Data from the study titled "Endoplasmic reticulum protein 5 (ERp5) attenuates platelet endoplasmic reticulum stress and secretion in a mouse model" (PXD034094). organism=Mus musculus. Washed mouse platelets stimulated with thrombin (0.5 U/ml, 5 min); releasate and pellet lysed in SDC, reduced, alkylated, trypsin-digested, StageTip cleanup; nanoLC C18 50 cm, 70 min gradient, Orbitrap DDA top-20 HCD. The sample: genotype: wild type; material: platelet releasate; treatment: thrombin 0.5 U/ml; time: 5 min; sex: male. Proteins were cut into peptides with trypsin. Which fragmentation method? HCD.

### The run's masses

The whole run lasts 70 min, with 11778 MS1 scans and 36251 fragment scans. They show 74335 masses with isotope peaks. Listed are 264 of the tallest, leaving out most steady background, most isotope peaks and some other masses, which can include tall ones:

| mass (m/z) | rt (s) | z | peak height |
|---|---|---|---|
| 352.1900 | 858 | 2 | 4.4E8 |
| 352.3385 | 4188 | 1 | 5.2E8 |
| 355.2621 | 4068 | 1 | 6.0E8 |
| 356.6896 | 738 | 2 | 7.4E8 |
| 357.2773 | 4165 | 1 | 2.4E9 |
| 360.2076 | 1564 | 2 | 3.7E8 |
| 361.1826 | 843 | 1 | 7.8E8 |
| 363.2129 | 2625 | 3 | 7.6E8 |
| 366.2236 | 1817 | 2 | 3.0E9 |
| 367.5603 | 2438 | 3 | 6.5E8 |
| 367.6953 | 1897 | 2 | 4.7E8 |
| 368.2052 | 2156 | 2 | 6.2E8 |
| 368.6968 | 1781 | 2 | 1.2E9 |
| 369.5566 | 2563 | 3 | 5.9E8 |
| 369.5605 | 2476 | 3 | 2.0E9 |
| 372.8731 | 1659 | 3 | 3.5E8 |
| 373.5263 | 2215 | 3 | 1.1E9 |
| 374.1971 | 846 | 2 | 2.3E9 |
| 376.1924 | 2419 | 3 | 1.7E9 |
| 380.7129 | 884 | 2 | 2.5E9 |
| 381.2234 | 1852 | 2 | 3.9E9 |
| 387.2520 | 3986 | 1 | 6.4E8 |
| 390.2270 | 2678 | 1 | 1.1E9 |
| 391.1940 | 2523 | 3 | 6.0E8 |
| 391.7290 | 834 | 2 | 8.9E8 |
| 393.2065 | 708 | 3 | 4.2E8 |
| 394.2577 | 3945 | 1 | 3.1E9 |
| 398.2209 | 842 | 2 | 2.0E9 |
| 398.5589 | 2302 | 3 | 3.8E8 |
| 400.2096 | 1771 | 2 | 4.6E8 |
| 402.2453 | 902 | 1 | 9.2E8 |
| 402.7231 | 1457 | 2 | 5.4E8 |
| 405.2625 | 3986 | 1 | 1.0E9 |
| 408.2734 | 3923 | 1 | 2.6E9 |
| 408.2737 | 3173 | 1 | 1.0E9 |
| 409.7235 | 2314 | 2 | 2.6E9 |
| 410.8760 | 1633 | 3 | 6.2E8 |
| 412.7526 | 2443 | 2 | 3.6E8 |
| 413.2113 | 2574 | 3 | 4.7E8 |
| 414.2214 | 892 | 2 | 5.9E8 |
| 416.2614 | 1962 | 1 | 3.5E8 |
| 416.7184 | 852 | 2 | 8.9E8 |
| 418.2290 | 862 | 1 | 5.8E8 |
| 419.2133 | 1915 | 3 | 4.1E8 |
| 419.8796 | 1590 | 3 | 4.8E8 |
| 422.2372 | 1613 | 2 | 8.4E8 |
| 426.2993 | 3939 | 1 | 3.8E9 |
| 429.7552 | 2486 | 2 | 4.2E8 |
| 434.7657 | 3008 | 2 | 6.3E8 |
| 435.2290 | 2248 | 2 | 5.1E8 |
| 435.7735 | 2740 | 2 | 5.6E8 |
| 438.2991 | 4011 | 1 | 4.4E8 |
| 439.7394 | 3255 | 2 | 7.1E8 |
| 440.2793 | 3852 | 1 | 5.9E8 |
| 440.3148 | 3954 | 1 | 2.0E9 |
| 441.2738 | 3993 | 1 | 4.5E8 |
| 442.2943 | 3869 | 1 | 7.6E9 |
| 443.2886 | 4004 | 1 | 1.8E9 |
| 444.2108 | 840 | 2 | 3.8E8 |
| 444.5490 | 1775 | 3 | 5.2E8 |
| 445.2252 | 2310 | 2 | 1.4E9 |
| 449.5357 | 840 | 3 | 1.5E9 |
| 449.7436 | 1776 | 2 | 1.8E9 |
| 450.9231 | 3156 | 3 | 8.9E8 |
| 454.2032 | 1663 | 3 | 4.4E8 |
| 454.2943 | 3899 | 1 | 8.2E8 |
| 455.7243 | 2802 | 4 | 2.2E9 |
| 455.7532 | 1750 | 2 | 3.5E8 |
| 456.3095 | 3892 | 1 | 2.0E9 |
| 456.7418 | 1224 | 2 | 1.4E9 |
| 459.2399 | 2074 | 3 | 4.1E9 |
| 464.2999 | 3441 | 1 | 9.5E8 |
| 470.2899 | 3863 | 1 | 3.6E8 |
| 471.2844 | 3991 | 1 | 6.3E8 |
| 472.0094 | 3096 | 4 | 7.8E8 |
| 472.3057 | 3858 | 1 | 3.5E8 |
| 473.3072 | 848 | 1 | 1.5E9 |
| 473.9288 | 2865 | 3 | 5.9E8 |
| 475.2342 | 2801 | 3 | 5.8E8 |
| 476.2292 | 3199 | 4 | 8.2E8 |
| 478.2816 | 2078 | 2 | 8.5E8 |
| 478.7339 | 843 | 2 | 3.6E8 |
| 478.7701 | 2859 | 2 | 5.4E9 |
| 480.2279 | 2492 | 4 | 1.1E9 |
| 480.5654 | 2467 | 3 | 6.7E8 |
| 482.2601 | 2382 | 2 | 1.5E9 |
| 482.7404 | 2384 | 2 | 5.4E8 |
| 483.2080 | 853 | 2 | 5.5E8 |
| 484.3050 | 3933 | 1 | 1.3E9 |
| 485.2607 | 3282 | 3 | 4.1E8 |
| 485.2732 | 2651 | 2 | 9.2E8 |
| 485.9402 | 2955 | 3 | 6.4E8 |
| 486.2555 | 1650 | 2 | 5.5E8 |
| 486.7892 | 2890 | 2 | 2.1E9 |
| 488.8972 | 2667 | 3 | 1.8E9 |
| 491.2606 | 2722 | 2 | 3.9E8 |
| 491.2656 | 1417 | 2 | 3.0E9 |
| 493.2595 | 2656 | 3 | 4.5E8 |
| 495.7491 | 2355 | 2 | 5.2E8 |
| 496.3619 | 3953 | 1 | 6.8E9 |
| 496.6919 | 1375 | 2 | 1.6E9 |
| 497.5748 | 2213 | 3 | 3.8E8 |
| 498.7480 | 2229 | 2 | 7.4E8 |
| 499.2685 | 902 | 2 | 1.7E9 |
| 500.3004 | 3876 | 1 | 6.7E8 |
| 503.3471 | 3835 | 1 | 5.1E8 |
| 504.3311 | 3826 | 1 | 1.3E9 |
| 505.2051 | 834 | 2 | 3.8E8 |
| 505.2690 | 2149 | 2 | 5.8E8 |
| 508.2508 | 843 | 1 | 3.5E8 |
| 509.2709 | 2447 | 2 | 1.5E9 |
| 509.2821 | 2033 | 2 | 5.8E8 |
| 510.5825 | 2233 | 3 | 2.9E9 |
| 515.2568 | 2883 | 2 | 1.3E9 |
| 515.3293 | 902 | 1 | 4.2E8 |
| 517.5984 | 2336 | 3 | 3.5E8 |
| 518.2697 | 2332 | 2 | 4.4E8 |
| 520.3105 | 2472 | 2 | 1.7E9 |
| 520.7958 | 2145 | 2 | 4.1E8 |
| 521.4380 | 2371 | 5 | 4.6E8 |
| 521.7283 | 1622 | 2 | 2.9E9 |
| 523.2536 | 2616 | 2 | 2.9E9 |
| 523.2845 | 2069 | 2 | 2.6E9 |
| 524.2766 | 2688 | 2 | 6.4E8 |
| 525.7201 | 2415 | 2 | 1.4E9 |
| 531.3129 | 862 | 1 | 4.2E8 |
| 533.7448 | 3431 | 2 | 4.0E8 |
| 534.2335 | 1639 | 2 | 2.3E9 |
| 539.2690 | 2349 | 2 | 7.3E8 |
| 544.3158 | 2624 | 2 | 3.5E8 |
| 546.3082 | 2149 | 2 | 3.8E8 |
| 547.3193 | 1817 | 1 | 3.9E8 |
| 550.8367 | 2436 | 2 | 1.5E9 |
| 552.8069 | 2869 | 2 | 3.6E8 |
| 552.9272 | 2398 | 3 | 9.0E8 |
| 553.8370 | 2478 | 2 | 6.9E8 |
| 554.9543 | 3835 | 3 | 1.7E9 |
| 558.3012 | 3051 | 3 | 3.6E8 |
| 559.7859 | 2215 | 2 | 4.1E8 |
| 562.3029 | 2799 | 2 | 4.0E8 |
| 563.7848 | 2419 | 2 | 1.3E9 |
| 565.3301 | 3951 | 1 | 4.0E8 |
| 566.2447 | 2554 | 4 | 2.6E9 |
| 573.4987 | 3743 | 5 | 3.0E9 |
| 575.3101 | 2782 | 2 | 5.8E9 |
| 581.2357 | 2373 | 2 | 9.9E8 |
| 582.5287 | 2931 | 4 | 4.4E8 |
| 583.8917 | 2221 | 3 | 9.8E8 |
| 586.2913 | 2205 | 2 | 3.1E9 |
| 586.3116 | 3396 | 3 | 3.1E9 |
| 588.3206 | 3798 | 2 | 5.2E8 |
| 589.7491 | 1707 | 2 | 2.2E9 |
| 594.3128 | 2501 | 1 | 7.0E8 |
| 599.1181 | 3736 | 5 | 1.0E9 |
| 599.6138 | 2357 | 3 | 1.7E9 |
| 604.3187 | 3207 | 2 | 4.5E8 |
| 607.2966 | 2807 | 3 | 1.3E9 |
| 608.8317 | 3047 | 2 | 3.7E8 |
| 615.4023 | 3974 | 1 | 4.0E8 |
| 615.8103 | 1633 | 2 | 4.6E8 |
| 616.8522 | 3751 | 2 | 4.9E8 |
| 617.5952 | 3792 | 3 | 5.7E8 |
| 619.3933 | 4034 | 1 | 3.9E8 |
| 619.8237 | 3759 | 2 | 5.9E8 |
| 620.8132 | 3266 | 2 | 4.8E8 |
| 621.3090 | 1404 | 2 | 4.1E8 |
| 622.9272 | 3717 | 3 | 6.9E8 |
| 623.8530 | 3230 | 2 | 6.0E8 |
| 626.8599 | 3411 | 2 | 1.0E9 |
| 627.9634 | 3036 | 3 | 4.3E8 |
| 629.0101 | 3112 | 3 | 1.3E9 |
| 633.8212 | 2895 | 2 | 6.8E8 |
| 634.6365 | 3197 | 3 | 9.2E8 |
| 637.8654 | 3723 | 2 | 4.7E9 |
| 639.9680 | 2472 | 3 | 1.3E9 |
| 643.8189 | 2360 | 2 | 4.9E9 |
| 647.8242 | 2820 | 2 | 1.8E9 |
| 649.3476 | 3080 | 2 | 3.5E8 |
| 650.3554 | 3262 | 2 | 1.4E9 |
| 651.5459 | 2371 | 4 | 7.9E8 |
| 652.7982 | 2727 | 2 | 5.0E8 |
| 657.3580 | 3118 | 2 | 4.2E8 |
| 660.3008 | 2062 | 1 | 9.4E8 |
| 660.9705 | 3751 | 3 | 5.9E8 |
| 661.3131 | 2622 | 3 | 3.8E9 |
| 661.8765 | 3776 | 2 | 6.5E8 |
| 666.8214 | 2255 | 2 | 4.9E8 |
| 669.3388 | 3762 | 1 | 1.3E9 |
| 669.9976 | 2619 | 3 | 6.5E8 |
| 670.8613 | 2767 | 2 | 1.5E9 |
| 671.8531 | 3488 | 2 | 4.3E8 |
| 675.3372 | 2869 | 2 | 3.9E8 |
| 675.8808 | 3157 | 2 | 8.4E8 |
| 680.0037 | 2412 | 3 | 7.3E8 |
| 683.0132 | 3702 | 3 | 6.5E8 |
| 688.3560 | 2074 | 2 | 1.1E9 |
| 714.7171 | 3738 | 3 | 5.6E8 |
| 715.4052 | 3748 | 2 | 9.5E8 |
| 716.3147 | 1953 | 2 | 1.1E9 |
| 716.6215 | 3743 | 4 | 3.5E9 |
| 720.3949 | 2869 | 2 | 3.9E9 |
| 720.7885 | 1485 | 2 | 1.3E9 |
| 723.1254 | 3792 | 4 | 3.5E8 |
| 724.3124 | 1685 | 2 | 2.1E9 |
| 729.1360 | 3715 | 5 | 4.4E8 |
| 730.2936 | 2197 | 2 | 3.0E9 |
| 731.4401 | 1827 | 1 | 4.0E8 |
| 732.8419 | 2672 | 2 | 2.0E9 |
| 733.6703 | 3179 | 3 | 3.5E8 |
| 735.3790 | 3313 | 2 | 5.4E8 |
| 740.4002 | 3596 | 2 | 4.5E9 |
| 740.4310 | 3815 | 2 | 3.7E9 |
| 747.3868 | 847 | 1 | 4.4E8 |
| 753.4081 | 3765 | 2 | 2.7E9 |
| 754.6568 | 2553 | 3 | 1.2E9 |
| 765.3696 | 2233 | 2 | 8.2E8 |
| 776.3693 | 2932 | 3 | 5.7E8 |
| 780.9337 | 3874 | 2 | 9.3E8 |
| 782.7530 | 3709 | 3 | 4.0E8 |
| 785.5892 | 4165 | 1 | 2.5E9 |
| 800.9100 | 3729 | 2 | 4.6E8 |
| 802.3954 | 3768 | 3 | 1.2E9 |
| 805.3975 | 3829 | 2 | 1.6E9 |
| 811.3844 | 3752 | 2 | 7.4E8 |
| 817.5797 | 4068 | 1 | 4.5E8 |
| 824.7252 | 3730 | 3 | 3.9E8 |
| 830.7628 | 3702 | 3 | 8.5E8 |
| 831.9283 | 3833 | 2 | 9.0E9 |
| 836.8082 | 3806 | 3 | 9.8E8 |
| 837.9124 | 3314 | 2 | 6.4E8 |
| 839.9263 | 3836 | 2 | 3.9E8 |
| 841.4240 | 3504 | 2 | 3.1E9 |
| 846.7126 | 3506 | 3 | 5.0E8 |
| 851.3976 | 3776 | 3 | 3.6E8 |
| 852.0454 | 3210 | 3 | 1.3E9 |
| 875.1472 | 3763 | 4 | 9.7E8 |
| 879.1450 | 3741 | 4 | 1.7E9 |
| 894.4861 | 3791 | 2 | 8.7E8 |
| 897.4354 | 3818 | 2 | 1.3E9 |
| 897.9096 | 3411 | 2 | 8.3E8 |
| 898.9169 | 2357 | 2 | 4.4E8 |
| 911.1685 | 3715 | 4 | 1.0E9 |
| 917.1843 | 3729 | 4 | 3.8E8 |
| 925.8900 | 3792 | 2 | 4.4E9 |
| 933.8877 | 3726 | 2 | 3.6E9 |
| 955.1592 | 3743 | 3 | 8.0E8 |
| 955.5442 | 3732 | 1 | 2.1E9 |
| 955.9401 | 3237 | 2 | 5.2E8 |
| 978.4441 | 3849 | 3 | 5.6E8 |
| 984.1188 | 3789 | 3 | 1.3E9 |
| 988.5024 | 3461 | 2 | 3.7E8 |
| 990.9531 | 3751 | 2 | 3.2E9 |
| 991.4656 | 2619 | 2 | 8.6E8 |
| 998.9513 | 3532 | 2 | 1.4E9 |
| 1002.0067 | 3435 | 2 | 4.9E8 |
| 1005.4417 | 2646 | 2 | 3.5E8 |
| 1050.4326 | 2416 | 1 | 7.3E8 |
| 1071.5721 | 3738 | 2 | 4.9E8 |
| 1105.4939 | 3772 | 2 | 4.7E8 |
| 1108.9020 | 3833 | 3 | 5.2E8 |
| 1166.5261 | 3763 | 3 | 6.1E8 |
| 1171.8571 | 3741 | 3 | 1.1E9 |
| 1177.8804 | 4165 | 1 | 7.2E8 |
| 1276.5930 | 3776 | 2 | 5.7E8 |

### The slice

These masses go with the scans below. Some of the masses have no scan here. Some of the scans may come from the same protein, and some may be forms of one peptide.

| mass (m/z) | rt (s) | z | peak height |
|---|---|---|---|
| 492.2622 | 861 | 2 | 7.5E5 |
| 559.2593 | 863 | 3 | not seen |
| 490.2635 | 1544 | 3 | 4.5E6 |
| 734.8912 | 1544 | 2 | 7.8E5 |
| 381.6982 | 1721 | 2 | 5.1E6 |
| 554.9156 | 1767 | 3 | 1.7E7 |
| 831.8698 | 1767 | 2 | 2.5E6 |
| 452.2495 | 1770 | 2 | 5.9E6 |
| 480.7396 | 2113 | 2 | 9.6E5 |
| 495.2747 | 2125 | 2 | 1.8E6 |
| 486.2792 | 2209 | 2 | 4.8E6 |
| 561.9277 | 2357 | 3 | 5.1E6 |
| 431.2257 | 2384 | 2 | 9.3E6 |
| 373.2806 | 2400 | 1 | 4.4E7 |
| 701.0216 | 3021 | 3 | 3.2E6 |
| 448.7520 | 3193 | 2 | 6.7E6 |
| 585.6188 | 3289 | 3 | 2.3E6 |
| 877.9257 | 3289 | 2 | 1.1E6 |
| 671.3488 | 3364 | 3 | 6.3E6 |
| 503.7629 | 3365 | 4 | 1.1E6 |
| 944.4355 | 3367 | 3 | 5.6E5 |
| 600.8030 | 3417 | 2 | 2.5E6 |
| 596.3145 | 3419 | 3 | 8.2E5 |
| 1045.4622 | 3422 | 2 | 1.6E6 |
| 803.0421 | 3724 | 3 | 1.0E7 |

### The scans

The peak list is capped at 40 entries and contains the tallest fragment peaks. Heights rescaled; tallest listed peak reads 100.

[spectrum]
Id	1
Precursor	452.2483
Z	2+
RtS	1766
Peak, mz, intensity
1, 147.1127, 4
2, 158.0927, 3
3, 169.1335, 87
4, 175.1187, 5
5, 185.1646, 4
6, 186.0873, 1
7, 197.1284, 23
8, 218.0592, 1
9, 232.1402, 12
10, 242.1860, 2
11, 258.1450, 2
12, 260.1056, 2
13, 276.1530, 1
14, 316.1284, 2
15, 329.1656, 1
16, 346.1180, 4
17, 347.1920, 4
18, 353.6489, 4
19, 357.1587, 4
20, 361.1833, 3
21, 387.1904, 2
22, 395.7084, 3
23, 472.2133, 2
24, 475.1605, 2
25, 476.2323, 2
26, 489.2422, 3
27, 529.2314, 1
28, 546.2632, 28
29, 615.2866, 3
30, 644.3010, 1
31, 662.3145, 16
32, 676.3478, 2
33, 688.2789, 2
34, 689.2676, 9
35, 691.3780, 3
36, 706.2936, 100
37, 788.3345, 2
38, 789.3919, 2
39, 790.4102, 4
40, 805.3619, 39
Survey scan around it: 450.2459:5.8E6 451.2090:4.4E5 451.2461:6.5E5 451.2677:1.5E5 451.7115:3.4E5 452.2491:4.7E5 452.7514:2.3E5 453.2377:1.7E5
Interpretation: LKWEAEK, fairly confident
Source protein: Zinc-alpha-2-glycoprotein (Azgp1, Q64726)
Annotated peaks: 147.1127 is y(1); 242.1860 is b(2); 258.1450 is y(2)-H2O; 276.1530 is y(2); 347.1920 is y(3); 387.1904 is y(6)-NH3++; 395.7084 is y(6)++; 476.2323 is y(4); 644.3010 is y(5)-H2O; 662.3145 is y(5); 790.4102 is y(6)

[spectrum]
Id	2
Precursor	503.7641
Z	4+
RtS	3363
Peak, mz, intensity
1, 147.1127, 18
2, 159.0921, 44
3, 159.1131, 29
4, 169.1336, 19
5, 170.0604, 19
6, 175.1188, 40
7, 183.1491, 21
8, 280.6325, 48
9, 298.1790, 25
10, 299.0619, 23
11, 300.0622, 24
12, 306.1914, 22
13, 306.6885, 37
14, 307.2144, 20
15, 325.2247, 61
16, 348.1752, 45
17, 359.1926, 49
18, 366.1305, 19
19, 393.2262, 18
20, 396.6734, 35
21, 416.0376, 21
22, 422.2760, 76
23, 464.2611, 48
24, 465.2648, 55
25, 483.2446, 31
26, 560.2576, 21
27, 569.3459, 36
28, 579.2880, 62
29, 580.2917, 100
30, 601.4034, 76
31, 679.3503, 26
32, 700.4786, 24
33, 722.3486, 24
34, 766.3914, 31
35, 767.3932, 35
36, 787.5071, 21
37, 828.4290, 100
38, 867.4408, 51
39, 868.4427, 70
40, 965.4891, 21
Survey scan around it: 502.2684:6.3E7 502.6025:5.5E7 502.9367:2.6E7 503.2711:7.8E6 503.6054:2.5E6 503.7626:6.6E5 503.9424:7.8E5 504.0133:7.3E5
Interpretation: KPVPFSDYIHPVC[Carbamidomethyl]LPDK, fairly confident
Source protein: Prothrombin (F2, P19221)
Annotated peaks: 147.1127 is y(1); 307.2144 is b(3)-H2O; 325.2247 is b(3); 359.1926 is y(3); 366.1305 is SDY internal; 422.2760 is b(4); 483.2446 is y(8)++; 569.3459 is b(5); 722.3486 is y(12)++; 828.4290 is y(7); 867.4408 is b(15)-NH3++; 965.4891 is y(8)

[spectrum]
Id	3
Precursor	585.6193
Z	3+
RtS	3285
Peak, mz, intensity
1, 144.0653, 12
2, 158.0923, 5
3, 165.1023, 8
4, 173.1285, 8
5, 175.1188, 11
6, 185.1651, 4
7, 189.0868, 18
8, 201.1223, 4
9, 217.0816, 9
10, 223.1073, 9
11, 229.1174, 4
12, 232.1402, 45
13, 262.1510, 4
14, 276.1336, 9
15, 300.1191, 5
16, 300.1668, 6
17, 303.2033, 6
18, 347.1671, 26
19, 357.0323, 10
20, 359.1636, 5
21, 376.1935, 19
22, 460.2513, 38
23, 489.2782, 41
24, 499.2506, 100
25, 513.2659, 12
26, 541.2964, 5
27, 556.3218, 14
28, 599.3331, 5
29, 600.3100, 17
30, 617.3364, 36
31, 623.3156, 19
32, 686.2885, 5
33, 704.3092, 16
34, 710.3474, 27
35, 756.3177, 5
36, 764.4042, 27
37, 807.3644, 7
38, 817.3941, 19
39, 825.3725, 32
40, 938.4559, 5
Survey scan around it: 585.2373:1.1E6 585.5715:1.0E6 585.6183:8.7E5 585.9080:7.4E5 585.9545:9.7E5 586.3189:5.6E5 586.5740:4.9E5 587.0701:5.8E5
Interpretation: DTTEKELLDSYIDGR, confident
Source protein: Prothrombin (F2, P19221)
Annotated peaks: 158.0923 is y(1)-NH3; 175.1188 is y(1); 189.0868 is a(2); 201.1223 is LD-CO internal; 217.0816 is b(2); 229.1174 is LD internal; 232.1402 is y(2); 300.1191 is b(3)-H2O; 347.1671 is y(3); 460.2513 is y(4); 623.3156 is y(5); 704.3092 is b(6); 710.3474 is y(6); 807.3644 is y(7)-H2O; 817.3941 is b(7); 825.3725 is y(7); 938.4559 is y(8)

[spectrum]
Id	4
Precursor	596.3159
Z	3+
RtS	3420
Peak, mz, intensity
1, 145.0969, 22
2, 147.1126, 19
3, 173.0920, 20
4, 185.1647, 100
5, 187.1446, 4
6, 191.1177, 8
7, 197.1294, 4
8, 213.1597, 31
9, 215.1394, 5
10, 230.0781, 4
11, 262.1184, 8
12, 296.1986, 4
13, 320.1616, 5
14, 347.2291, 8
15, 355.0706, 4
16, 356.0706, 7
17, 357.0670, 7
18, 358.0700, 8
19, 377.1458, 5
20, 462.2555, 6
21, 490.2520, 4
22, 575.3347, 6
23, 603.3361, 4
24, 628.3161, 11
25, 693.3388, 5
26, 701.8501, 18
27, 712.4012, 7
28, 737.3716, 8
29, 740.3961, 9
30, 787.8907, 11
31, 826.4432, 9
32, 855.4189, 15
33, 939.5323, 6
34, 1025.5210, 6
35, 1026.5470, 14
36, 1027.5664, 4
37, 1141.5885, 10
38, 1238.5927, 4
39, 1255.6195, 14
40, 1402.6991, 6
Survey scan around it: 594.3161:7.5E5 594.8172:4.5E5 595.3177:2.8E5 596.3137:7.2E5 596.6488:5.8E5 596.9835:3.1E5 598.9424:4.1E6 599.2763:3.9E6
Interpretation: VITAFNDSLNHLDSLK, leaning
Annotated peaks: 145.0969 is TA-CO internal; 147.1126 is y(1); 173.0920 is TA internal; 185.1647 is a(2); 187.1446 is IT-CO internal; 197.1294 is IT-H2O internal; 213.1597 is b(2); 215.1394 is IT internal; 230.0781 is ND internal; 262.1184 is FN internal; 296.1986 is b(3)-H2O; 320.1616 is TAF internal; 347.2291 is y(3); 377.1458 is FND internal; 462.2555 is y(4); 575.3347 is y(5); 628.3161 is y(11)++; 693.3388 is y(12)-NH3++; 701.8501 is y(12)++; 712.4012 is y(6); 737.3716 is y(13)++; 787.8907 is y(14)++; 826.4432 is y(7); 939.5323 is y(8); 1026.5470 is y(9); 1141.5885 is y(10); 1238.5927 is y(11)-NH3; 1255.6195 is y(11); 1402.6991 is y(12)

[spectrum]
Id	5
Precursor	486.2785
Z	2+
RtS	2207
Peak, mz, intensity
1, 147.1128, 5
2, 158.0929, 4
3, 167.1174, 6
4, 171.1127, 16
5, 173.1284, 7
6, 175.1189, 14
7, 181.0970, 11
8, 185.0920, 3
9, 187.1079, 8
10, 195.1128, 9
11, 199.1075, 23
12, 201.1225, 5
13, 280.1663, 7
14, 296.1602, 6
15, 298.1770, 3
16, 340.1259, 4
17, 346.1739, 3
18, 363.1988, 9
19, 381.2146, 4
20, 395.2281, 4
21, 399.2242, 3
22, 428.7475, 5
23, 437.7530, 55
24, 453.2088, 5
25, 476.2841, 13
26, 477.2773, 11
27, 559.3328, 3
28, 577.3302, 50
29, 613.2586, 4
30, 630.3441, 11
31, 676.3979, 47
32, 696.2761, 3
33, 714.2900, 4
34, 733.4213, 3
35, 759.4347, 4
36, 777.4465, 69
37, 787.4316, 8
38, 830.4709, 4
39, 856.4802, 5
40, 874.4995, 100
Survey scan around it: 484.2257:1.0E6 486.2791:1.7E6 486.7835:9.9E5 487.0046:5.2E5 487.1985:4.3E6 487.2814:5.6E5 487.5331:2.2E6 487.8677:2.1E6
Interpretation: PPTVTITSR, confident
Source protein: Zinc-alpha-2-glycoprotein (Azgp1, Q64726)
Annotated peaks: 158.0929 is y(1)-NH3; 167.1174 is a(2); 171.1127 is PT-CO internal; 173.1284 is TV-CO internal; 175.1189 is y(1); 181.0970 is PT-H2O internal; 195.1128 is b(2); 199.1075 is PT internal; 201.1225 is TV internal; 280.1663 is y(5)-H2O++; 296.1602 is b(3); 298.1770 is PTV internal; 346.1739 is y(3)-NH3; 363.1988 is y(3); 395.2281 is b(4); 399.2242 is PTVT internal; 428.7475 is y(8)-H2O++; 437.7530 is y(8)++; 476.2841 is y(4); 477.2773 is precursor-H2O++; 577.3302 is y(5); 676.3979 is y(6); 759.4347 is y(7)-H2O; 777.4465 is y(7); 856.4802 is y(8)-H2O; 874.4995 is y(8)

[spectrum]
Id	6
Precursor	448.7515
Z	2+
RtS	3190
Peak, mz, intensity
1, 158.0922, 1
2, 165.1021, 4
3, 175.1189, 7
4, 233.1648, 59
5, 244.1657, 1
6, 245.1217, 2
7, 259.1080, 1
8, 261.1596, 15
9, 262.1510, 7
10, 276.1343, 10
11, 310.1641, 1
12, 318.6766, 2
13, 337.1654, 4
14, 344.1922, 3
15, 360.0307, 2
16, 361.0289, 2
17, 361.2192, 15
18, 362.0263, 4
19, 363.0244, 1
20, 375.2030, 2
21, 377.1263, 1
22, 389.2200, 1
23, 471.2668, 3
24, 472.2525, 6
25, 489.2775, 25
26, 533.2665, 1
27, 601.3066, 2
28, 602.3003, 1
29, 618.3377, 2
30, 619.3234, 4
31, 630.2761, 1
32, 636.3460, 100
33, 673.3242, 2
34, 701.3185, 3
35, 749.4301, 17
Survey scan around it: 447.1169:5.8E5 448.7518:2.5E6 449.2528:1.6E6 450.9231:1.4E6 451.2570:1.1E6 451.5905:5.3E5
Interpretation: FLFQVSR, confident
Source protein: Complement component C8 gamma chain (C8g, Q8VCG4)
Annotated peaks: 158.0922 is y(1)-NH3; 175.1189 is y(1); 233.1648 is a(2); 245.1217 is y(2)-NH3; 261.1596 is b(2); 262.1510 is y(2); 276.1343 is FQ internal; 310.1641 is y(5)-NH3++; 318.6766 is y(5)++; 344.1922 is y(3)-NH3; 361.2192 is y(3); 375.2030 is FQV internal; 389.2200 is LFQ internal; 471.2668 is y(4)-H2O; 472.2525 is y(4)-NH3; 489.2775 is y(4); 619.3234 is y(5)-NH3; 636.3460 is y(5); 749.4301 is y(6)

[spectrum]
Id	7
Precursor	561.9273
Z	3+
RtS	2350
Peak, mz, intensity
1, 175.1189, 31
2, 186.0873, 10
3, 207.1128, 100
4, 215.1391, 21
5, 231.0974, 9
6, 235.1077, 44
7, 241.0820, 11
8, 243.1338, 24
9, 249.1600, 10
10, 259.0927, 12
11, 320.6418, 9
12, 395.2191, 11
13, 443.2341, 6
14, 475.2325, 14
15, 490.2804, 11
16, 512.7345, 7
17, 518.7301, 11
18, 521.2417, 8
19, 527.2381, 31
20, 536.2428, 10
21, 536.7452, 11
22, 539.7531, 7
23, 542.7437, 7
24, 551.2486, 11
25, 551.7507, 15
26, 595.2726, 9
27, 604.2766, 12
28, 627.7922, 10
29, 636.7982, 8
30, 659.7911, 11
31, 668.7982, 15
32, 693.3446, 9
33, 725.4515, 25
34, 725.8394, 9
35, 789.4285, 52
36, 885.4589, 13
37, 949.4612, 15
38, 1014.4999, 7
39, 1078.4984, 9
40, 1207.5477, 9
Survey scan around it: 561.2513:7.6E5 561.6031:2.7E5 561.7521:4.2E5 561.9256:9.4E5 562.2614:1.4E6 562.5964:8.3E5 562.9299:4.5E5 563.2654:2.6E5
Interpretation: AYLEEEC[Carbamidomethyl]PEM[Oxidation]LKR, confident
Source protein: Zinc-alpha-2-glycoprotein (Azgp1, Q64726)
Annotated peaks: 175.1189 is y(1); 207.1128 is a(2); 215.1391 is LE-CO internal; 231.0974 is EE-CO internal; 235.1077 is b(2); 241.0820 is EE-H2O internal; 243.1338 is LE internal; 259.0927 is EE internal; 395.2191 is y(6)++; 443.2341 is y(7)-CH4SO++; 475.2325 is y(7)++; 539.7531 is y(8)++; 595.2726 is y(9)-H2O++; 604.2766 is y(9)++; 636.7982 is y(10)-CH4SO++; 659.7911 is y(10)-H2O++; 668.7982 is y(10)++; 789.4285 is y(6); 885.4589 is y(7)-CH4SO; 949.4612 is y(7); 1014.4999 is y(8)-CH4SO; 1078.4984 is y(8); 1207.5477 is y(9)

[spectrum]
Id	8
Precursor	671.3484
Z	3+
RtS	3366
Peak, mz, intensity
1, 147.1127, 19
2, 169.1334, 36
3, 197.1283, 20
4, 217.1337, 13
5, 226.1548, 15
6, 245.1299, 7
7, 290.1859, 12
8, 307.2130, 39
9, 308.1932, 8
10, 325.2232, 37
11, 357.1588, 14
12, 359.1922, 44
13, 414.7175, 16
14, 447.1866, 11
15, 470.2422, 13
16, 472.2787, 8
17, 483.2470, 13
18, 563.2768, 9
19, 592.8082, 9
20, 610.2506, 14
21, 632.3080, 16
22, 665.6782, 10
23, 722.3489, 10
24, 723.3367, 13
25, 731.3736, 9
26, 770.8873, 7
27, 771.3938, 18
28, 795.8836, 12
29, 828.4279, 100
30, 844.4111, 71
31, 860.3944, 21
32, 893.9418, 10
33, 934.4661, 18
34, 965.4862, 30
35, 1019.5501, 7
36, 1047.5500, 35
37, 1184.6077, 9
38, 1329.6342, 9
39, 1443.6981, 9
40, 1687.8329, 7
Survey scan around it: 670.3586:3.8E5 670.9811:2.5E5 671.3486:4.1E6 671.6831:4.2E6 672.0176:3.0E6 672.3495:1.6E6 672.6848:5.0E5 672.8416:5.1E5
The same neutral mass as scan 2, in a different charge state and at about the same time. Recurring here: that scan's b(3), y(1), y(3), y(7), y(8), y(8)++ and y(12)++.
Interpretation: KPVPFSDYIHPVC[Carbamidomethyl]LPDK, confident
Source protein: Prothrombin (F2, P19221)
Annotated peaks: 147.1127 is y(1); 169.1334 is PV-CO internal; 197.1283 is PV internal; 217.1337 is PF-CO internal; 226.1548 is b(2); 245.1299 is PF internal; 307.2130 is b(3)-H2O; 308.1932 is b(3)-NH3; 325.2232 is b(3); 357.1588 is PVC[Carbamidomethyl] internal; 359.1922 is y(3); 414.7175 is y(7)++; 447.1866 is PFSD internal; 470.2422 is PVC[Carbamidomethyl]L internal; 472.2787 is y(4); 483.2470 is y(8)++; 563.2768 is y(14)+++; 592.8082 is b(10)++; 610.2506 is PFSDY internal; 632.3080 is y(5); 665.6782 is precursor-NH3+++; 722.3489 is y(12)++; 723.3367 is PFSDYI internal; 731.3736 is y(6); 770.8873 is b(13)++; 795.8836 is y(13)++; 828.4279 is y(7); 844.4111 is y(14)++; 893.9418 is y(15)++; 934.4661 is b(8); 965.4862 is y(8); 1019.5501 is a(9); 1047.5500 is b(9); 1184.6077 is b(10); 1443.6981 is y(12)

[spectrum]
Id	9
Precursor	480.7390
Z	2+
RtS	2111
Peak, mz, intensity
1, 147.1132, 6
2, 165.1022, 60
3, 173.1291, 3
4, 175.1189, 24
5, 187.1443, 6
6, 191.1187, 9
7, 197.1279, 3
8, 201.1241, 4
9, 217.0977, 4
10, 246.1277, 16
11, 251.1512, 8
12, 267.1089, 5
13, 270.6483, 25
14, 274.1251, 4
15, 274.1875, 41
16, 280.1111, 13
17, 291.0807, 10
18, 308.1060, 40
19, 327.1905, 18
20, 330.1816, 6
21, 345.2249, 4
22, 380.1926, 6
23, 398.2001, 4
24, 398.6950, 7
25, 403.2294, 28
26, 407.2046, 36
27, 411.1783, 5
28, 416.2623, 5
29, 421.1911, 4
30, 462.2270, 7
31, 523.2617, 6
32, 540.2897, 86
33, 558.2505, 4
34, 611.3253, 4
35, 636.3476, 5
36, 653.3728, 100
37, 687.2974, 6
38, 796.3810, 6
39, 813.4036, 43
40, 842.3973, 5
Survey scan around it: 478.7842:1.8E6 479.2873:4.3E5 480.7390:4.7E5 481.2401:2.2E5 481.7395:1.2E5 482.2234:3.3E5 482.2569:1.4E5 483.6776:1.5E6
Interpretation: FC[Carbamidomethyl]LIDHR, fairly confident
Source protein: Zinc-alpha-2-glycoprotein (Azgp1, Q64726)
Annotated peaks: 175.1189 is y(1); 270.6483 is y(4)++; 280.1111 is a(2); 308.1060 is b(2); 327.1905 is y(5)++; 398.2001 is y(6)-H2O++; 398.6950 is y(6)-NH3++; 407.2046 is y(6)++; 421.1911 is b(3); 523.2617 is y(4)-NH3; 540.2897 is y(4); 636.3476 is y(5)-NH3; 653.3728 is y(5); 796.3810 is y(6)-NH3; 813.4036 is y(6)

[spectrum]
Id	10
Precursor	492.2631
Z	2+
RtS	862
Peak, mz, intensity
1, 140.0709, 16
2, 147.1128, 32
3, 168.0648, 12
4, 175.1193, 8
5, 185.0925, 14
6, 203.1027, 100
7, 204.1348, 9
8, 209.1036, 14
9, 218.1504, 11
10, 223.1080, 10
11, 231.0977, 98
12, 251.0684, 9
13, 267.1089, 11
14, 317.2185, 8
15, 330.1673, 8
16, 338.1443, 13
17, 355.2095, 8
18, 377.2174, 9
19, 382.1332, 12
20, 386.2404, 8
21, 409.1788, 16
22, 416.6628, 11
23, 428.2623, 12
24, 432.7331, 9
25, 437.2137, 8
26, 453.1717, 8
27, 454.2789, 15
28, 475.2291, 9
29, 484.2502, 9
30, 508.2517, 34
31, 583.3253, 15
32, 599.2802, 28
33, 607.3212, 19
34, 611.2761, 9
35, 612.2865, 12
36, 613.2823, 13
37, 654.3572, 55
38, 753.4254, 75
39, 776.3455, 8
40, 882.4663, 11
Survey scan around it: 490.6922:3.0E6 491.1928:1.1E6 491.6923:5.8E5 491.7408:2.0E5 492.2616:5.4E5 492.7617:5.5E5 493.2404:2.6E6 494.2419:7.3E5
Interpretation: TEVAEHAVK, confident
Source protein: Factor VII-activating protease (Habp2, Q8K0D2)
Annotated peaks: 147.1128 is y(1); 203.1027 is a(2); 209.1036 is HA internal; 231.0977 is b(2); 267.1089 is EH internal; 317.2185 is y(3); 330.1673 is b(3); 338.1443 is AEH internal; 377.2174 is y(7)++; 432.7331 is y(8)-H2O++; 437.2137 is VAEH internal; 454.2789 is y(4); 583.3253 is y(5); 654.3572 is y(6); 753.4254 is y(7); 882.4663 is y(8)

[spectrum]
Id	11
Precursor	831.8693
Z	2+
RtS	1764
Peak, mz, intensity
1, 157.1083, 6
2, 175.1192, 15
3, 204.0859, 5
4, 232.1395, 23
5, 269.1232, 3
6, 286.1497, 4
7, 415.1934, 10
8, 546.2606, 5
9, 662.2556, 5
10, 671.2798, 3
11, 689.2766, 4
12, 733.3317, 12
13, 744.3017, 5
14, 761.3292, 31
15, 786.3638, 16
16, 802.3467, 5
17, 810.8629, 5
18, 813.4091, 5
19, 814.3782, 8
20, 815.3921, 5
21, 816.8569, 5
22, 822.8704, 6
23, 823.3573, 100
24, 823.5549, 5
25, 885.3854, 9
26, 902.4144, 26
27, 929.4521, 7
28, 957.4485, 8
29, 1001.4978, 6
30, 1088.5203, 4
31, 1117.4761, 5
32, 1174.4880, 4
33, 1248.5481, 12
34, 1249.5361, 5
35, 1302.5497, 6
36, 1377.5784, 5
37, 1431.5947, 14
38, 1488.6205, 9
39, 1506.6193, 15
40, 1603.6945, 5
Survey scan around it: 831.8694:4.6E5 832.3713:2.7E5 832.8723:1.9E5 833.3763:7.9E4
Interpretation: REEC[Carbamidomethyl]SVPVC[Carbamidomethyl]GQEGR, confident
Source protein: Prothrombin (F2, P19221)
Annotated peaks: 157.1083 is y(1)-H2O; 175.1192 is y(1); 232.1395 is y(2); 269.1232 is b(2)-NH3; 286.1497 is b(2); 415.1934 is b(3); 546.2606 is y(5); 662.2556 is b(5); 671.2798 is PVC[Carbamidomethyl]GQE internal; 689.2766 is y(6)-NH3; 733.3317 is a(6); 744.3017 is b(6)-NH3; 761.3292 is b(6); 822.8704 is precursor-H2O++; 823.3573 is precursor-NH3++; 885.3854 is y(8)-NH3; 902.4144 is y(8); 929.4521 is a(8); 957.4485 is b(8); 1001.4978 is y(9); 1088.5203 is y(10); 1117.4761 is b(9); 1174.4880 is b(10); 1248.5481 is y(11); 1302.5497 is b(11); 1377.5784 is y(12); 1431.5947 is b(12); 1488.6205 is b(13); 1506.6193 is y(13)

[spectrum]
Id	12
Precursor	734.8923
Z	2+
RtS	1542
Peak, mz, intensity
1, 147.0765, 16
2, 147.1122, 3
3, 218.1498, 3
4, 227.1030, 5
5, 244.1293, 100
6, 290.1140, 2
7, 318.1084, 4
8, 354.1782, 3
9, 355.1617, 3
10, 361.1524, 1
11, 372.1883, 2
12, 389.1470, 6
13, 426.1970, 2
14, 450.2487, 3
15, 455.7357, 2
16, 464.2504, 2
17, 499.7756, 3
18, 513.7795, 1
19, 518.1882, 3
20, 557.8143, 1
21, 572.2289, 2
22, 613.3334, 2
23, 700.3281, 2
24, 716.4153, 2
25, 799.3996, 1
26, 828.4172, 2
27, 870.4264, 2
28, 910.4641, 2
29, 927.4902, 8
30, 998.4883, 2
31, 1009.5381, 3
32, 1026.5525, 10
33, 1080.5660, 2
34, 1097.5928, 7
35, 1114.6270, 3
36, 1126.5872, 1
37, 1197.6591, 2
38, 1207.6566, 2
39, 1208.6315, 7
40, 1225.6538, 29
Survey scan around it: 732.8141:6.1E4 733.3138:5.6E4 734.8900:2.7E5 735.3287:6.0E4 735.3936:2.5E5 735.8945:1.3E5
Interpretation: KVKDENNVVAQPQ, confident
Source protein: Zinc-alpha-2-glycoprotein (Azgp1, Q64726)
Annotated peaks: 147.0765 is y(1); 227.1030 is y(2)-NH3; 244.1293 is y(2); 354.1782 is y(3)-H2O; 355.1617 is y(3)-NH3; 372.1883 is y(3); 426.1970 is y(4)-NH3; 455.7357 is b(8)-NH3++; 464.2504 is b(8)++; 513.7795 is b(9)++; 613.3334 is b(11)++; 828.4172 is b(7); 910.4641 is b(8)-NH3; 927.4902 is b(8); 998.4883 is y(9); 1009.5381 is b(9)-NH3; 1026.5525 is b(9); 1080.5660 is b(10)-NH3; 1097.5928 is b(10); 1197.6591 is a(11); 1207.6566 is b(11)-H2O; 1208.6315 is b(11)-NH3; 1225.6538 is b(11)

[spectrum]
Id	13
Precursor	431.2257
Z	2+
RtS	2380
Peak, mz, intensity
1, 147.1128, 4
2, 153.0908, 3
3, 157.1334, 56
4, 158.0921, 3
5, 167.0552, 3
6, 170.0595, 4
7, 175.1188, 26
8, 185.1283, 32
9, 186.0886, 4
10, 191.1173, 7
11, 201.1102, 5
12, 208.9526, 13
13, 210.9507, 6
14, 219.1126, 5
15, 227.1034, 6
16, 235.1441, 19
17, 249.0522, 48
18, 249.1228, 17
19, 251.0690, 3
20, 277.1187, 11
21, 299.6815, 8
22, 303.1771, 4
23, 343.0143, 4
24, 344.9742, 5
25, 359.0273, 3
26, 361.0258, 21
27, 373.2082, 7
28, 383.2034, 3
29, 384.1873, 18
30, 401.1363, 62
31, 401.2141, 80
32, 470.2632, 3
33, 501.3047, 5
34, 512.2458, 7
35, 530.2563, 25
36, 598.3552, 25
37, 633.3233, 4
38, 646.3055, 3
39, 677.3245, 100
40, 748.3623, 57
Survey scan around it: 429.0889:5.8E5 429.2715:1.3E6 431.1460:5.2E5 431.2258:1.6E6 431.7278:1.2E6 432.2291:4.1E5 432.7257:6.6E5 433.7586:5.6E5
Interpretation: LAFEPER, confident
Source protein: Zinc-alpha-2-glycoprotein (Azgp1, Q64726)
Annotated peaks: 157.1334 is a(2); 158.0921 is y(1)-NH3; 175.1188 is y(1); 185.1283 is b(2); 191.1173 is AF-CO internal; 219.1126 is AF internal; 227.1034 is EP internal; 249.1228 is FE-CO internal; 277.1187 is FE internal; 383.2034 is y(3)-H2O; 384.1873 is y(3)-NH3; 401.2141 is y(3); 512.2458 is y(4)-H2O; 530.2563 is y(4); 677.3245 is y(5); 748.3623 is y(6)

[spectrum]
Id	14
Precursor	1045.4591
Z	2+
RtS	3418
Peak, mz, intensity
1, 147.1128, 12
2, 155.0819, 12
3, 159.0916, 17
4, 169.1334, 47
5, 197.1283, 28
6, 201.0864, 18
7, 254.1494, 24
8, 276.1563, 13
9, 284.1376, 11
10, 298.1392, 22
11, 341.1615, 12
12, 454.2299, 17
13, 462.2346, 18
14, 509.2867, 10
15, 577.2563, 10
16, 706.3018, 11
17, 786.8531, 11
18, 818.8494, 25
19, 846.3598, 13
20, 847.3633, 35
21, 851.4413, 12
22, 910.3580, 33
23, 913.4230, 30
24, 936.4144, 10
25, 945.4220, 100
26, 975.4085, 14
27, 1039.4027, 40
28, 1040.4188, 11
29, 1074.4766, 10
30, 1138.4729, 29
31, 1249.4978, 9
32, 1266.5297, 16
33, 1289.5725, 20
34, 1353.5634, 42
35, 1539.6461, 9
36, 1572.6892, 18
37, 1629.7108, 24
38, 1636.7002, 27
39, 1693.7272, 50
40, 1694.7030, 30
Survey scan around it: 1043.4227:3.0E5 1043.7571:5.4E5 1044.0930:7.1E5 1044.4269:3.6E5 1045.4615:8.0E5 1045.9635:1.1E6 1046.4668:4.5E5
Interpretation: AEPVGPWSQVEGM[Oxidation]EDWEK, confident
Source protein: Zinc-alpha-2-glycoprotein (Azgp1, Q64726)
Annotated peaks: 147.1128 is y(1); 155.0819 is GP internal; 159.0916 is imm. W; 169.1334 is PV-CO internal; 197.1283 is PV internal; 201.0864 is b(2); 254.1494 is PVG internal; 276.1563 is y(2); 284.1376 is PW internal; 298.1392 is b(3); 341.1615 is GPW internal; 454.2299 is b(5); 462.2346 is y(3); 577.2563 is y(4); 706.3018 is y(5); 786.8531 is y(13)-CH4SO++; 818.8494 is y(13)++; 846.3598 is y(7)-CH4SO; 847.3633 is y(14)++; 910.3580 is y(7); 913.4230 is y(16)-CH4SO++; 936.4144 is y(16)-H2O++; 945.4220 is y(16)++; 975.4085 is y(8)-CH4SO; 1039.4027 is y(8); 1074.4766 is y(9)-CH4SO; 1138.4729 is y(9); 1249.4978 is y(10)-NH3; 1266.5297 is y(10); 1289.5725 is y(11)-CH4SO; 1353.5634 is y(11); 1539.6461 is y(12); 1572.6892 is y(13)-CH4SO; 1629.7108 is y(14)-CH4SO; 1636.7002 is y(13); 1693.7272 is y(14)

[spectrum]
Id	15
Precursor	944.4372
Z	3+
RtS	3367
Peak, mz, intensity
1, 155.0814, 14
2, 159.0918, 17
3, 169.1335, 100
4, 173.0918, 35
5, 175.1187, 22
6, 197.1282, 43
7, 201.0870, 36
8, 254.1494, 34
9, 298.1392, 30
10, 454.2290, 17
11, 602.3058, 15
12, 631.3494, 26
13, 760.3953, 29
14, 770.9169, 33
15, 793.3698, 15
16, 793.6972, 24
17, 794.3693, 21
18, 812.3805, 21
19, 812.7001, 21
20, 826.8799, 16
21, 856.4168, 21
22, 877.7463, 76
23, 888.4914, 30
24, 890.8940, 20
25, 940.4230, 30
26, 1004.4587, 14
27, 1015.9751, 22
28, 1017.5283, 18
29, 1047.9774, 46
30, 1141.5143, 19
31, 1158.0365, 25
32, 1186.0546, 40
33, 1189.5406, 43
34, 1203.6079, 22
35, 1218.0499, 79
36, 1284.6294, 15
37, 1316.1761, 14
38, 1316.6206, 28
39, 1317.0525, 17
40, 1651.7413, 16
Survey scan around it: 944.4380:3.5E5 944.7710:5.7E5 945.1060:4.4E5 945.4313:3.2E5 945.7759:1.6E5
Relative to scan 14, this peptide measures about 741.39 Da heavier. Shared peaks include scan 14's b(2), b(3) and b(5). Shifted by that mass, divided by the ion's charge: that scan's y(1) to 888.4914 (y(7) here), y(2) to 1017.5283 (y(8) here), y(3) to 1203.6079 (y(9) here), y(7) to 1651.7413 (y(13) here), y(13)++ to 1189.5406 (y(19)++ here).
Interpretation: AEPVGPWSQVEGM[Oxidation]EDWEKESQLQR, confident
Source protein: Zinc-alpha-2-glycoprotein (Azgp1, Q64726)
Annotated peaks: 155.0814 is GP internal; 159.0918 is imm. W; 169.1335 is PV-CO internal; 173.0918 is a(2); 175.1187 is y(1); 197.1282 is PV internal; 201.0870 is b(2); 254.1494 is PVG internal; 298.1392 is b(3); 454.2290 is b(5); 602.3058 is y(9)++; 631.3494 is y(5); 760.3953 is y(6); 877.7463 is y(22)+++; 888.4914 is y(7); 890.8940 is y(14)++; 940.4230 is y(15)++; 1004.4587 is y(16)++; 1015.9751 is y(17)-CH4SO++; 1017.5283 is y(8); 1047.9774 is y(17)++; 1186.0546 is y(20)-CH4SO++; 1189.5406 is y(19)++; 1203.6079 is y(9); 1218.0499 is y(20)++; 1651.7413 is y(13)

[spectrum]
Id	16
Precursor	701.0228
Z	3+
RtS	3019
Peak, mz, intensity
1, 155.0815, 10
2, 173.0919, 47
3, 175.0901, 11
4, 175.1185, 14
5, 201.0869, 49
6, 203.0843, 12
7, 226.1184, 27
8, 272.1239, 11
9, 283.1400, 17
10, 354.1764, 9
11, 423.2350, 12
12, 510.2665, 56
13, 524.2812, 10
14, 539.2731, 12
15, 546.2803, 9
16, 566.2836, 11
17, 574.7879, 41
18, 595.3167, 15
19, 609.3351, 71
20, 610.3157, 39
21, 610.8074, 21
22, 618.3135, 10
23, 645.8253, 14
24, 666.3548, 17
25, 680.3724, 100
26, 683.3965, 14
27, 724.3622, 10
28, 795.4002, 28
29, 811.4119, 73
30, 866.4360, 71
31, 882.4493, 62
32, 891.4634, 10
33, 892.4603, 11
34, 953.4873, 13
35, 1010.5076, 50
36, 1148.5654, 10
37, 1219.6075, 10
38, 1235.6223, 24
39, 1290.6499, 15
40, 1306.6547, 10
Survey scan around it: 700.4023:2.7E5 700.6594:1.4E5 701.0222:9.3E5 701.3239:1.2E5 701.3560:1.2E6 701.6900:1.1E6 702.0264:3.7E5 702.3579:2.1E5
Interpretation: AEATTLHAAPQGAAMAVSTFR, confident
Source protein: Complement component C8 gamma chain (C8g, Q8VCG4)
Annotated peaks: 173.0919 is a(2); 175.0901 is AM-CO internal; 175.1185 is y(1); 201.0869 is b(2); 203.0843 is AM internal; 226.1184 is PQ internal; 272.1239 is b(3); 283.1400 is PQG internal; 354.1764 is APQG internal; 423.2350 is y(3); 510.2665 is y(4); 546.2803 is b(11)++; 574.7879 is b(12)++; 609.3351 is y(5); 618.3135 is y(12)++; 645.8253 is b(14)++; 680.3724 is y(6); 724.3622 is b(7); 795.4002 is b(8); 811.4119 is y(7); 866.4360 is b(9); 882.4493 is y(8); 953.4873 is y(9); 1010.5076 is y(10); 1148.5654 is b(12); 1219.6075 is b(13); 1235.6223 is y(12); 1290.6499 is b(14); 1306.6547 is y(13)

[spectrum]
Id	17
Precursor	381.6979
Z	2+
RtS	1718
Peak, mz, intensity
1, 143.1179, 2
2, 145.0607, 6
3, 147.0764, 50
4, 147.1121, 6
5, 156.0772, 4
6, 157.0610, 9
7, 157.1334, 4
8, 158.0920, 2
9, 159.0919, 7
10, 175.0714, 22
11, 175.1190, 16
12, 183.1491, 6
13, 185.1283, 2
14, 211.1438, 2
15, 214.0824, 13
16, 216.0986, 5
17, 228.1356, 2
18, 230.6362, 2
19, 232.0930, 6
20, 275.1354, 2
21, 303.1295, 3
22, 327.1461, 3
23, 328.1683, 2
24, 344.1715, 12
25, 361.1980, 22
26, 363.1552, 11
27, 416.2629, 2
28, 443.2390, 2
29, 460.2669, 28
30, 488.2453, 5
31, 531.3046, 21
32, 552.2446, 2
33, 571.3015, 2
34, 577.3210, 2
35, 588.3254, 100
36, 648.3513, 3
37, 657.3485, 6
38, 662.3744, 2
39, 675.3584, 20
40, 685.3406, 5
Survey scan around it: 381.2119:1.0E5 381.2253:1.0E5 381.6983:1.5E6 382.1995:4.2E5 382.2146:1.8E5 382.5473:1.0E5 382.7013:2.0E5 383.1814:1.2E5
Interpretation: SSGAVWR, confident
Source protein: Zinc-alpha-2-glycoprotein (Azgp1, Q64726)
Annotated peaks: 145.0607 is SG internal; 147.0764 is a(2); 157.0610 is b(2)-H2O; 158.0920 is y(1)-NH3; 159.0919 is imm. W; 175.0714 is b(2); 175.1190 is y(1); 214.0824 is b(3)-H2O; 216.0986 is SGA internal; 228.1356 is GAV internal; 232.0930 is b(3); 275.1354 is a(4); 303.1295 is b(4); 344.1715 is y(2)-NH3; 361.1980 is y(2); 443.2390 is y(3)-NH3; 460.2669 is y(3); 531.3046 is y(4); 571.3015 is y(5)-NH3; 588.3254 is y(5); 657.3485 is y(6)-H2O; 675.3584 is y(6)

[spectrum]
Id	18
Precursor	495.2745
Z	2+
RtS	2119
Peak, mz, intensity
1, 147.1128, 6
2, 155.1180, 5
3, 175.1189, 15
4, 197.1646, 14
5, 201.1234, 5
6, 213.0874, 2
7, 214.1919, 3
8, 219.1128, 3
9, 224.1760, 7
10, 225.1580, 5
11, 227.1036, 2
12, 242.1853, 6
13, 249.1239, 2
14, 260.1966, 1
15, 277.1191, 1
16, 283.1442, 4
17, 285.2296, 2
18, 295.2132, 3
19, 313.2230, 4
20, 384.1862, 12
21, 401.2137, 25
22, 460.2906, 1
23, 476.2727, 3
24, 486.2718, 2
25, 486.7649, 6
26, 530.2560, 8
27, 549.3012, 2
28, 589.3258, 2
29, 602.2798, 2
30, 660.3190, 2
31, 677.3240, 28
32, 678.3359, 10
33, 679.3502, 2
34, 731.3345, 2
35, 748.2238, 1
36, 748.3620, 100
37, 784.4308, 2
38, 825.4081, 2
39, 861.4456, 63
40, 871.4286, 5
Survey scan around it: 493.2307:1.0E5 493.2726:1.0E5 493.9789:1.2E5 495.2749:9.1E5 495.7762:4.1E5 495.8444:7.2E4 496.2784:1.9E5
Relative to scan 13, the neutral mass is about 128.10 Da heavier. Recurring here: scan 13's y(1), y(3), y(4), y(5) and y(6). Moved by the same mass: scan 13's b(2) to 313.2230 (b(3) here).
Interpretation: KLAFEPER, confident
Source protein: Zinc-alpha-2-glycoprotein (Azgp1, Q64726)
Annotated peaks: 175.1189 is y(1); 214.1919 is a(2); 219.1128 is AF internal; 224.1760 is b(2)-H2O; 225.1580 is b(2)-NH3; 227.1036 is EP internal; 242.1853 is b(2); 249.1239 is FE-CO internal; 277.1191 is FE internal; 285.2296 is a(3); 295.2132 is b(3)-H2O; 313.2230 is b(3); 384.1862 is y(3)-NH3; 401.2137 is y(3); 460.2906 is b(4); 486.2718 is precursor-H2O++; 486.7649 is precursor-NH3++; 530.2560 is y(4); 677.3240 is y(5); 731.3345 is y(6)-NH3; 748.3620 is y(6); 861.4456 is y(7)

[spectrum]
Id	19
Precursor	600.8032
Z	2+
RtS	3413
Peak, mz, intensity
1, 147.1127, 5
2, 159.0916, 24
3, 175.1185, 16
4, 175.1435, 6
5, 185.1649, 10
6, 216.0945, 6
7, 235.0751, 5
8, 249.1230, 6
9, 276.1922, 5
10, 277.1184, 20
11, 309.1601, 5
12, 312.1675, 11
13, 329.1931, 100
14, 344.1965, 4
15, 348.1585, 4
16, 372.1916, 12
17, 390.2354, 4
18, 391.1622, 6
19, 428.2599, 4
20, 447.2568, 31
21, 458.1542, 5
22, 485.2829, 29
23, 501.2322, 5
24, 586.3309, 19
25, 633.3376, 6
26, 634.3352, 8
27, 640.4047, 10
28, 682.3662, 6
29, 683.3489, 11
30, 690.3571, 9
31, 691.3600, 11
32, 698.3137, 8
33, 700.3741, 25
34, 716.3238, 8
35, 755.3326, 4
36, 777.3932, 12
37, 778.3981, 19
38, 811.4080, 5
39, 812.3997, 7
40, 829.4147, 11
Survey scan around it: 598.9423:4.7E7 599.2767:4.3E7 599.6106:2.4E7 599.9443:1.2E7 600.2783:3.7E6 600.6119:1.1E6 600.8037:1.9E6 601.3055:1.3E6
Interpretation: [Gln->pyro-Glu]-QLFENTGVPGR, confident
Source protein: Complement component C8 gamma chain (C8g, Q8VCG4)
Annotated peaks: 175.1185 is y(1); 249.1230 is FE-CO internal; 277.1184 is FE internal; 312.1675 is y(3)-NH3; 329.1931 is y(3); 344.1965 is a(3); 372.1916 is b(3); 391.1622 is FEN internal; 428.2599 is y(4); 485.2829 is y(5); 501.2322 is b(4); 586.3309 is y(6); 682.3662 is y(7)-H2O; 683.3489 is y(7)-NH3; 698.3137 is b(6)-H2O; 700.3741 is y(7); 716.3238 is b(6); 755.3326 is b(7)-H2O; 811.4080 is y(8)-H2O; 829.4147 is y(8)

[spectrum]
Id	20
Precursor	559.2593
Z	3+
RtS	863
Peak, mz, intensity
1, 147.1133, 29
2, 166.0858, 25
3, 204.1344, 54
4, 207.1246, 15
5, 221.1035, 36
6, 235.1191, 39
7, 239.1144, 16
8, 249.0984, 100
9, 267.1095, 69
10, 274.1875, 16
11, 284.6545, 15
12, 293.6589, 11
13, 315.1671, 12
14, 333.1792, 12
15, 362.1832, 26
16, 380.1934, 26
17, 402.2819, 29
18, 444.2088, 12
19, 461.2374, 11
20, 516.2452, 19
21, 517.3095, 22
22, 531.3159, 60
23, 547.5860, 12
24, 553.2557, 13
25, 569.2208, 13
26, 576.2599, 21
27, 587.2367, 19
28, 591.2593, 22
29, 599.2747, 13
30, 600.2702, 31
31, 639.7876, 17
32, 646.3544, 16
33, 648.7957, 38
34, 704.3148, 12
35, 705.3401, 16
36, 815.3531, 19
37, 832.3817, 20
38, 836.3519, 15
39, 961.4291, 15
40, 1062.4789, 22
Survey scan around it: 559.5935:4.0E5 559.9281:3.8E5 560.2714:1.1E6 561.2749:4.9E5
Interpretation: EHIPHTEQQDQEGK, confident
Source protein: SPARC-like protein 1 (Sparcl1, P70663)
Annotated peaks: 147.1133 is y(1); 204.1344 is y(2); 207.1246 is PH-CO internal; 235.1191 is PH internal; 239.1144 is a(2); 249.0984 is b(2)-H2O; 267.1095 is b(2); 315.1671 is y(3)-H2O; 333.1792 is y(3); 362.1832 is b(3)-H2O; 380.1934 is b(3); 444.2088 is y(4)-NH3; 461.2374 is y(4); 516.2452 is y(13)+++; 553.2557 is precursor-H2O+++; 576.2599 is y(5); 591.2593 is y(10)-H2O++; 599.2747 is b(10)-H2O++; 600.2702 is y(10)++; 639.7876 is y(11)-H2O++; 648.7957 is y(11)++; 704.3148 is y(6); 705.3401 is y(12)++; 815.3531 is y(7)-NH3; 832.3817 is y(7); 961.4291 is y(8); 1062.4789 is y(9)

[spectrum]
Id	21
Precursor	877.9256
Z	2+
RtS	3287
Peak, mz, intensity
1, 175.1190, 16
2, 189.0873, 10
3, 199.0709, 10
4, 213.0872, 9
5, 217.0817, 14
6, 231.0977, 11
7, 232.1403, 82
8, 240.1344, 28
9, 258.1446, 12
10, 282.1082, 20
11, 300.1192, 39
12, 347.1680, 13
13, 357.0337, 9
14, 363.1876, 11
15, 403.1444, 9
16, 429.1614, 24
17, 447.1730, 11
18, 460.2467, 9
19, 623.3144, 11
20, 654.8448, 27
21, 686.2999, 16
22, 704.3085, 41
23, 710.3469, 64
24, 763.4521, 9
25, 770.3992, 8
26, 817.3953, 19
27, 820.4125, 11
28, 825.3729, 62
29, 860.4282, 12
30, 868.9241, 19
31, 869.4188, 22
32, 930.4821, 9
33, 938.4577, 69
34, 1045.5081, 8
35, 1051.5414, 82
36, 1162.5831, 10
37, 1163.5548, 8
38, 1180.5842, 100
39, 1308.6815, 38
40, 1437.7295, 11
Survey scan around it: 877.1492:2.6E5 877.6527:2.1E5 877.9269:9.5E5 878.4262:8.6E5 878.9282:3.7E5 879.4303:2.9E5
Same neutral mass as scan 3, in a different charge state and at about the same time. The peaks in common include scan 3's y(1), y(2), y(3), y(4), y(5), y(6), y(7) and y(8).
Interpretation: DTTEKELLDSYIDGR, confident
Source protein: Prothrombin (F2, P19221)
Annotated peaks: 175.1190 is y(1); 189.0873 is a(2); 199.0709 is b(2)-H2O; 213.0872 is TE-H2O internal; 217.0817 is b(2); 231.0977 is TE internal; 232.1403 is y(2); 240.1344 is EK-H2O internal; 258.1446 is EK internal; 300.1192 is b(3)-H2O; 347.1680 is y(3); 429.1614 is b(4)-H2O; 447.1730 is b(4); 460.2467 is y(4); 623.3144 is y(5); 654.8448 is y(11)++; 686.2999 is b(6)-H2O; 704.3085 is b(6); 710.3469 is y(6); 817.3953 is b(7); 820.4125 is y(14)++; 825.3729 is y(7); 868.9241 is precursor-H2O++; 869.4188 is precursor-NH3++; 930.4821 is b(8); 938.4577 is y(8); 1045.5081 is b(9); 1051.5414 is y(9); 1162.5831 is y(10)-H2O; 1163.5548 is y(10)-NH3; 1180.5842 is y(10); 1308.6815 is y(11); 1437.7295 is y(12)

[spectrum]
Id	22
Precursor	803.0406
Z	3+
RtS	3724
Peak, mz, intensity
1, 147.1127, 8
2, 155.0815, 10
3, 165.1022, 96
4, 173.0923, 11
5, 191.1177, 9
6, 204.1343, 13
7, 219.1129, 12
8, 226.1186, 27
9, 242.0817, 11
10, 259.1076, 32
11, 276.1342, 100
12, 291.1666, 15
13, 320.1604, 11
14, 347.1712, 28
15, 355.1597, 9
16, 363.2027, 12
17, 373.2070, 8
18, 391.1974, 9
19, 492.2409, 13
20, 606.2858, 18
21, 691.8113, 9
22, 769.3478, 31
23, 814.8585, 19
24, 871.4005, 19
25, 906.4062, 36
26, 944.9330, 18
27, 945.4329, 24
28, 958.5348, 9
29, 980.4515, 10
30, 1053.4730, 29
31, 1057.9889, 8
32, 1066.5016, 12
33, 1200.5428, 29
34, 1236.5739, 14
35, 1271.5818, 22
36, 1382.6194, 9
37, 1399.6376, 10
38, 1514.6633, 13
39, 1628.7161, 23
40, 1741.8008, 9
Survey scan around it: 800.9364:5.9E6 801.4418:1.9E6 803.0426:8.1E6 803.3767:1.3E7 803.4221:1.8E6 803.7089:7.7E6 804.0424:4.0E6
Interpretation: FQATAFLNDQAFFHYNSNSGK, confident
Source protein: Zinc-alpha-2-glycoprotein (Azgp1, Q64726)
Annotated peaks: 147.1127 is y(1); 155.0815 is AT-H2O internal; 173.0923 is AT internal; 191.1177 is AF-CO internal; 204.1343 is y(2); 219.1129 is AF internal; 259.1076 is b(2)-NH3; 276.1342 is b(2); 291.1666 is y(3); 320.1604 is TAF internal; 347.1712 is b(3); 391.1974 is ATAF internal; 492.2409 is y(5); 606.2858 is y(6); 691.8113 is y(12)-NH3++; 769.3478 is y(7); 814.8585 is y(14)++; 871.4005 is y(15)++; 906.4062 is y(8); 944.9330 is y(16)++; 945.4329 is y(16)++ M+1; 980.4515 is y(17)++; 1053.4730 is y(9); 1057.9889 is y(19)-NH3++; 1066.5016 is y(19)++; 1200.5428 is y(10); 1271.5818 is y(11); 1382.6194 is y(12)-NH3; 1399.6376 is y(12); 1514.6633 is y(13); 1628.7161 is y(14); 1741.8008 is y(15)

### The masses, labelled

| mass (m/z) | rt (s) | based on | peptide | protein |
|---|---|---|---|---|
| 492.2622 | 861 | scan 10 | TEVAEHAVK | Habp2 |
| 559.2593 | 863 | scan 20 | EHIPHTEQQDQEGK | Sparcl1 |
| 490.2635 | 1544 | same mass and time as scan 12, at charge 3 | KVKDENNVVAQPQ | Azgp1 |
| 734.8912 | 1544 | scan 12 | KVKDENNVVAQPQ | Azgp1 |
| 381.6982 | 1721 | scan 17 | SSGAVWR | Azgp1 |
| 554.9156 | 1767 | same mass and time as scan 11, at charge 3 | REEC[Carbamidomethyl]SVPVC[Carbamidomethyl]GQEGR | F2 |
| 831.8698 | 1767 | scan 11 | REEC[Carbamidomethyl]SVPVC[Carbamidomethyl]GQEGR | F2 |
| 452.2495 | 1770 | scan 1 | LKWEAEK | Azgp1 |
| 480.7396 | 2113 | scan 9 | FC[Carbamidomethyl]LIDHR | Azgp1 |
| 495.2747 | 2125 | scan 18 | KLAFEPER | Azgp1 |
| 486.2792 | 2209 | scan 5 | PPTVTITSR | Azgp1 |
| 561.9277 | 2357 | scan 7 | AYLEEEC[Carbamidomethyl]PEM[Oxidation]LKR | Azgp1 |
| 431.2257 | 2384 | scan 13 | LAFEPER | Azgp1 |
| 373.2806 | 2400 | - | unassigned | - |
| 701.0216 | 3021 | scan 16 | AEATTLHAAPQGAAMAVSTFR | C8g |
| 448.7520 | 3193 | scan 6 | FLFQVSR | C8g |
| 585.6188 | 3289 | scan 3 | DTTEKELLDSYIDGR | F2 |
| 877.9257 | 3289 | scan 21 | DTTEKELLDSYIDGR | F2 |
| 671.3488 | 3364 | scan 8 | KPVPFSDYIHPVC[Carbamidomethyl]LPDK | F2 |
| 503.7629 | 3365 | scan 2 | KPVPFSDYIHPVC[Carbamidomethyl]LPDK | F2 |
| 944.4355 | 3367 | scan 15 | AEPVGPWSQVEGM[Oxidation]EDWEKESQLQR | Azgp1 |
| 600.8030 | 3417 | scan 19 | [Gln->pyro-Glu]-QLFENTGVPGR | C8g |
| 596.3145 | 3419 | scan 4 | VITAFNDSLNHLDSLK (uncertain) | - |
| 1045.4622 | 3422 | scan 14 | AEPVGPWSQVEGM[Oxidation]EDWEK | Azgp1 |
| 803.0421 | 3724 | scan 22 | FQATAFLNDQAFFHYNSNSGK | Azgp1 |

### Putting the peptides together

- Scans 1, 5, 7, 9, 12, 13, 14, 15, 17, 18 and 22: 11 peptides of Zinc-alpha-2-glycoprotein (Azgp1, Q64726). These scans cover residues 42-86, 125-131, 161-167, 175-187, 201-209, 240-247, 274-280 and 295-307 of its 307 residues.
- Scans 2, 3, 8, 11 and 21: 3 peptides of Prothrombin (F2, P19221). These scans cover residues 179-192, 346-360 and 467-483 of its 618 residues.
- Scans 6, 16 and 19: 3 peptides of Complement component C8 gamma chain (C8g, Q8VCG4). These scans cover residues 70-90 and 101-118 of its 202 residues.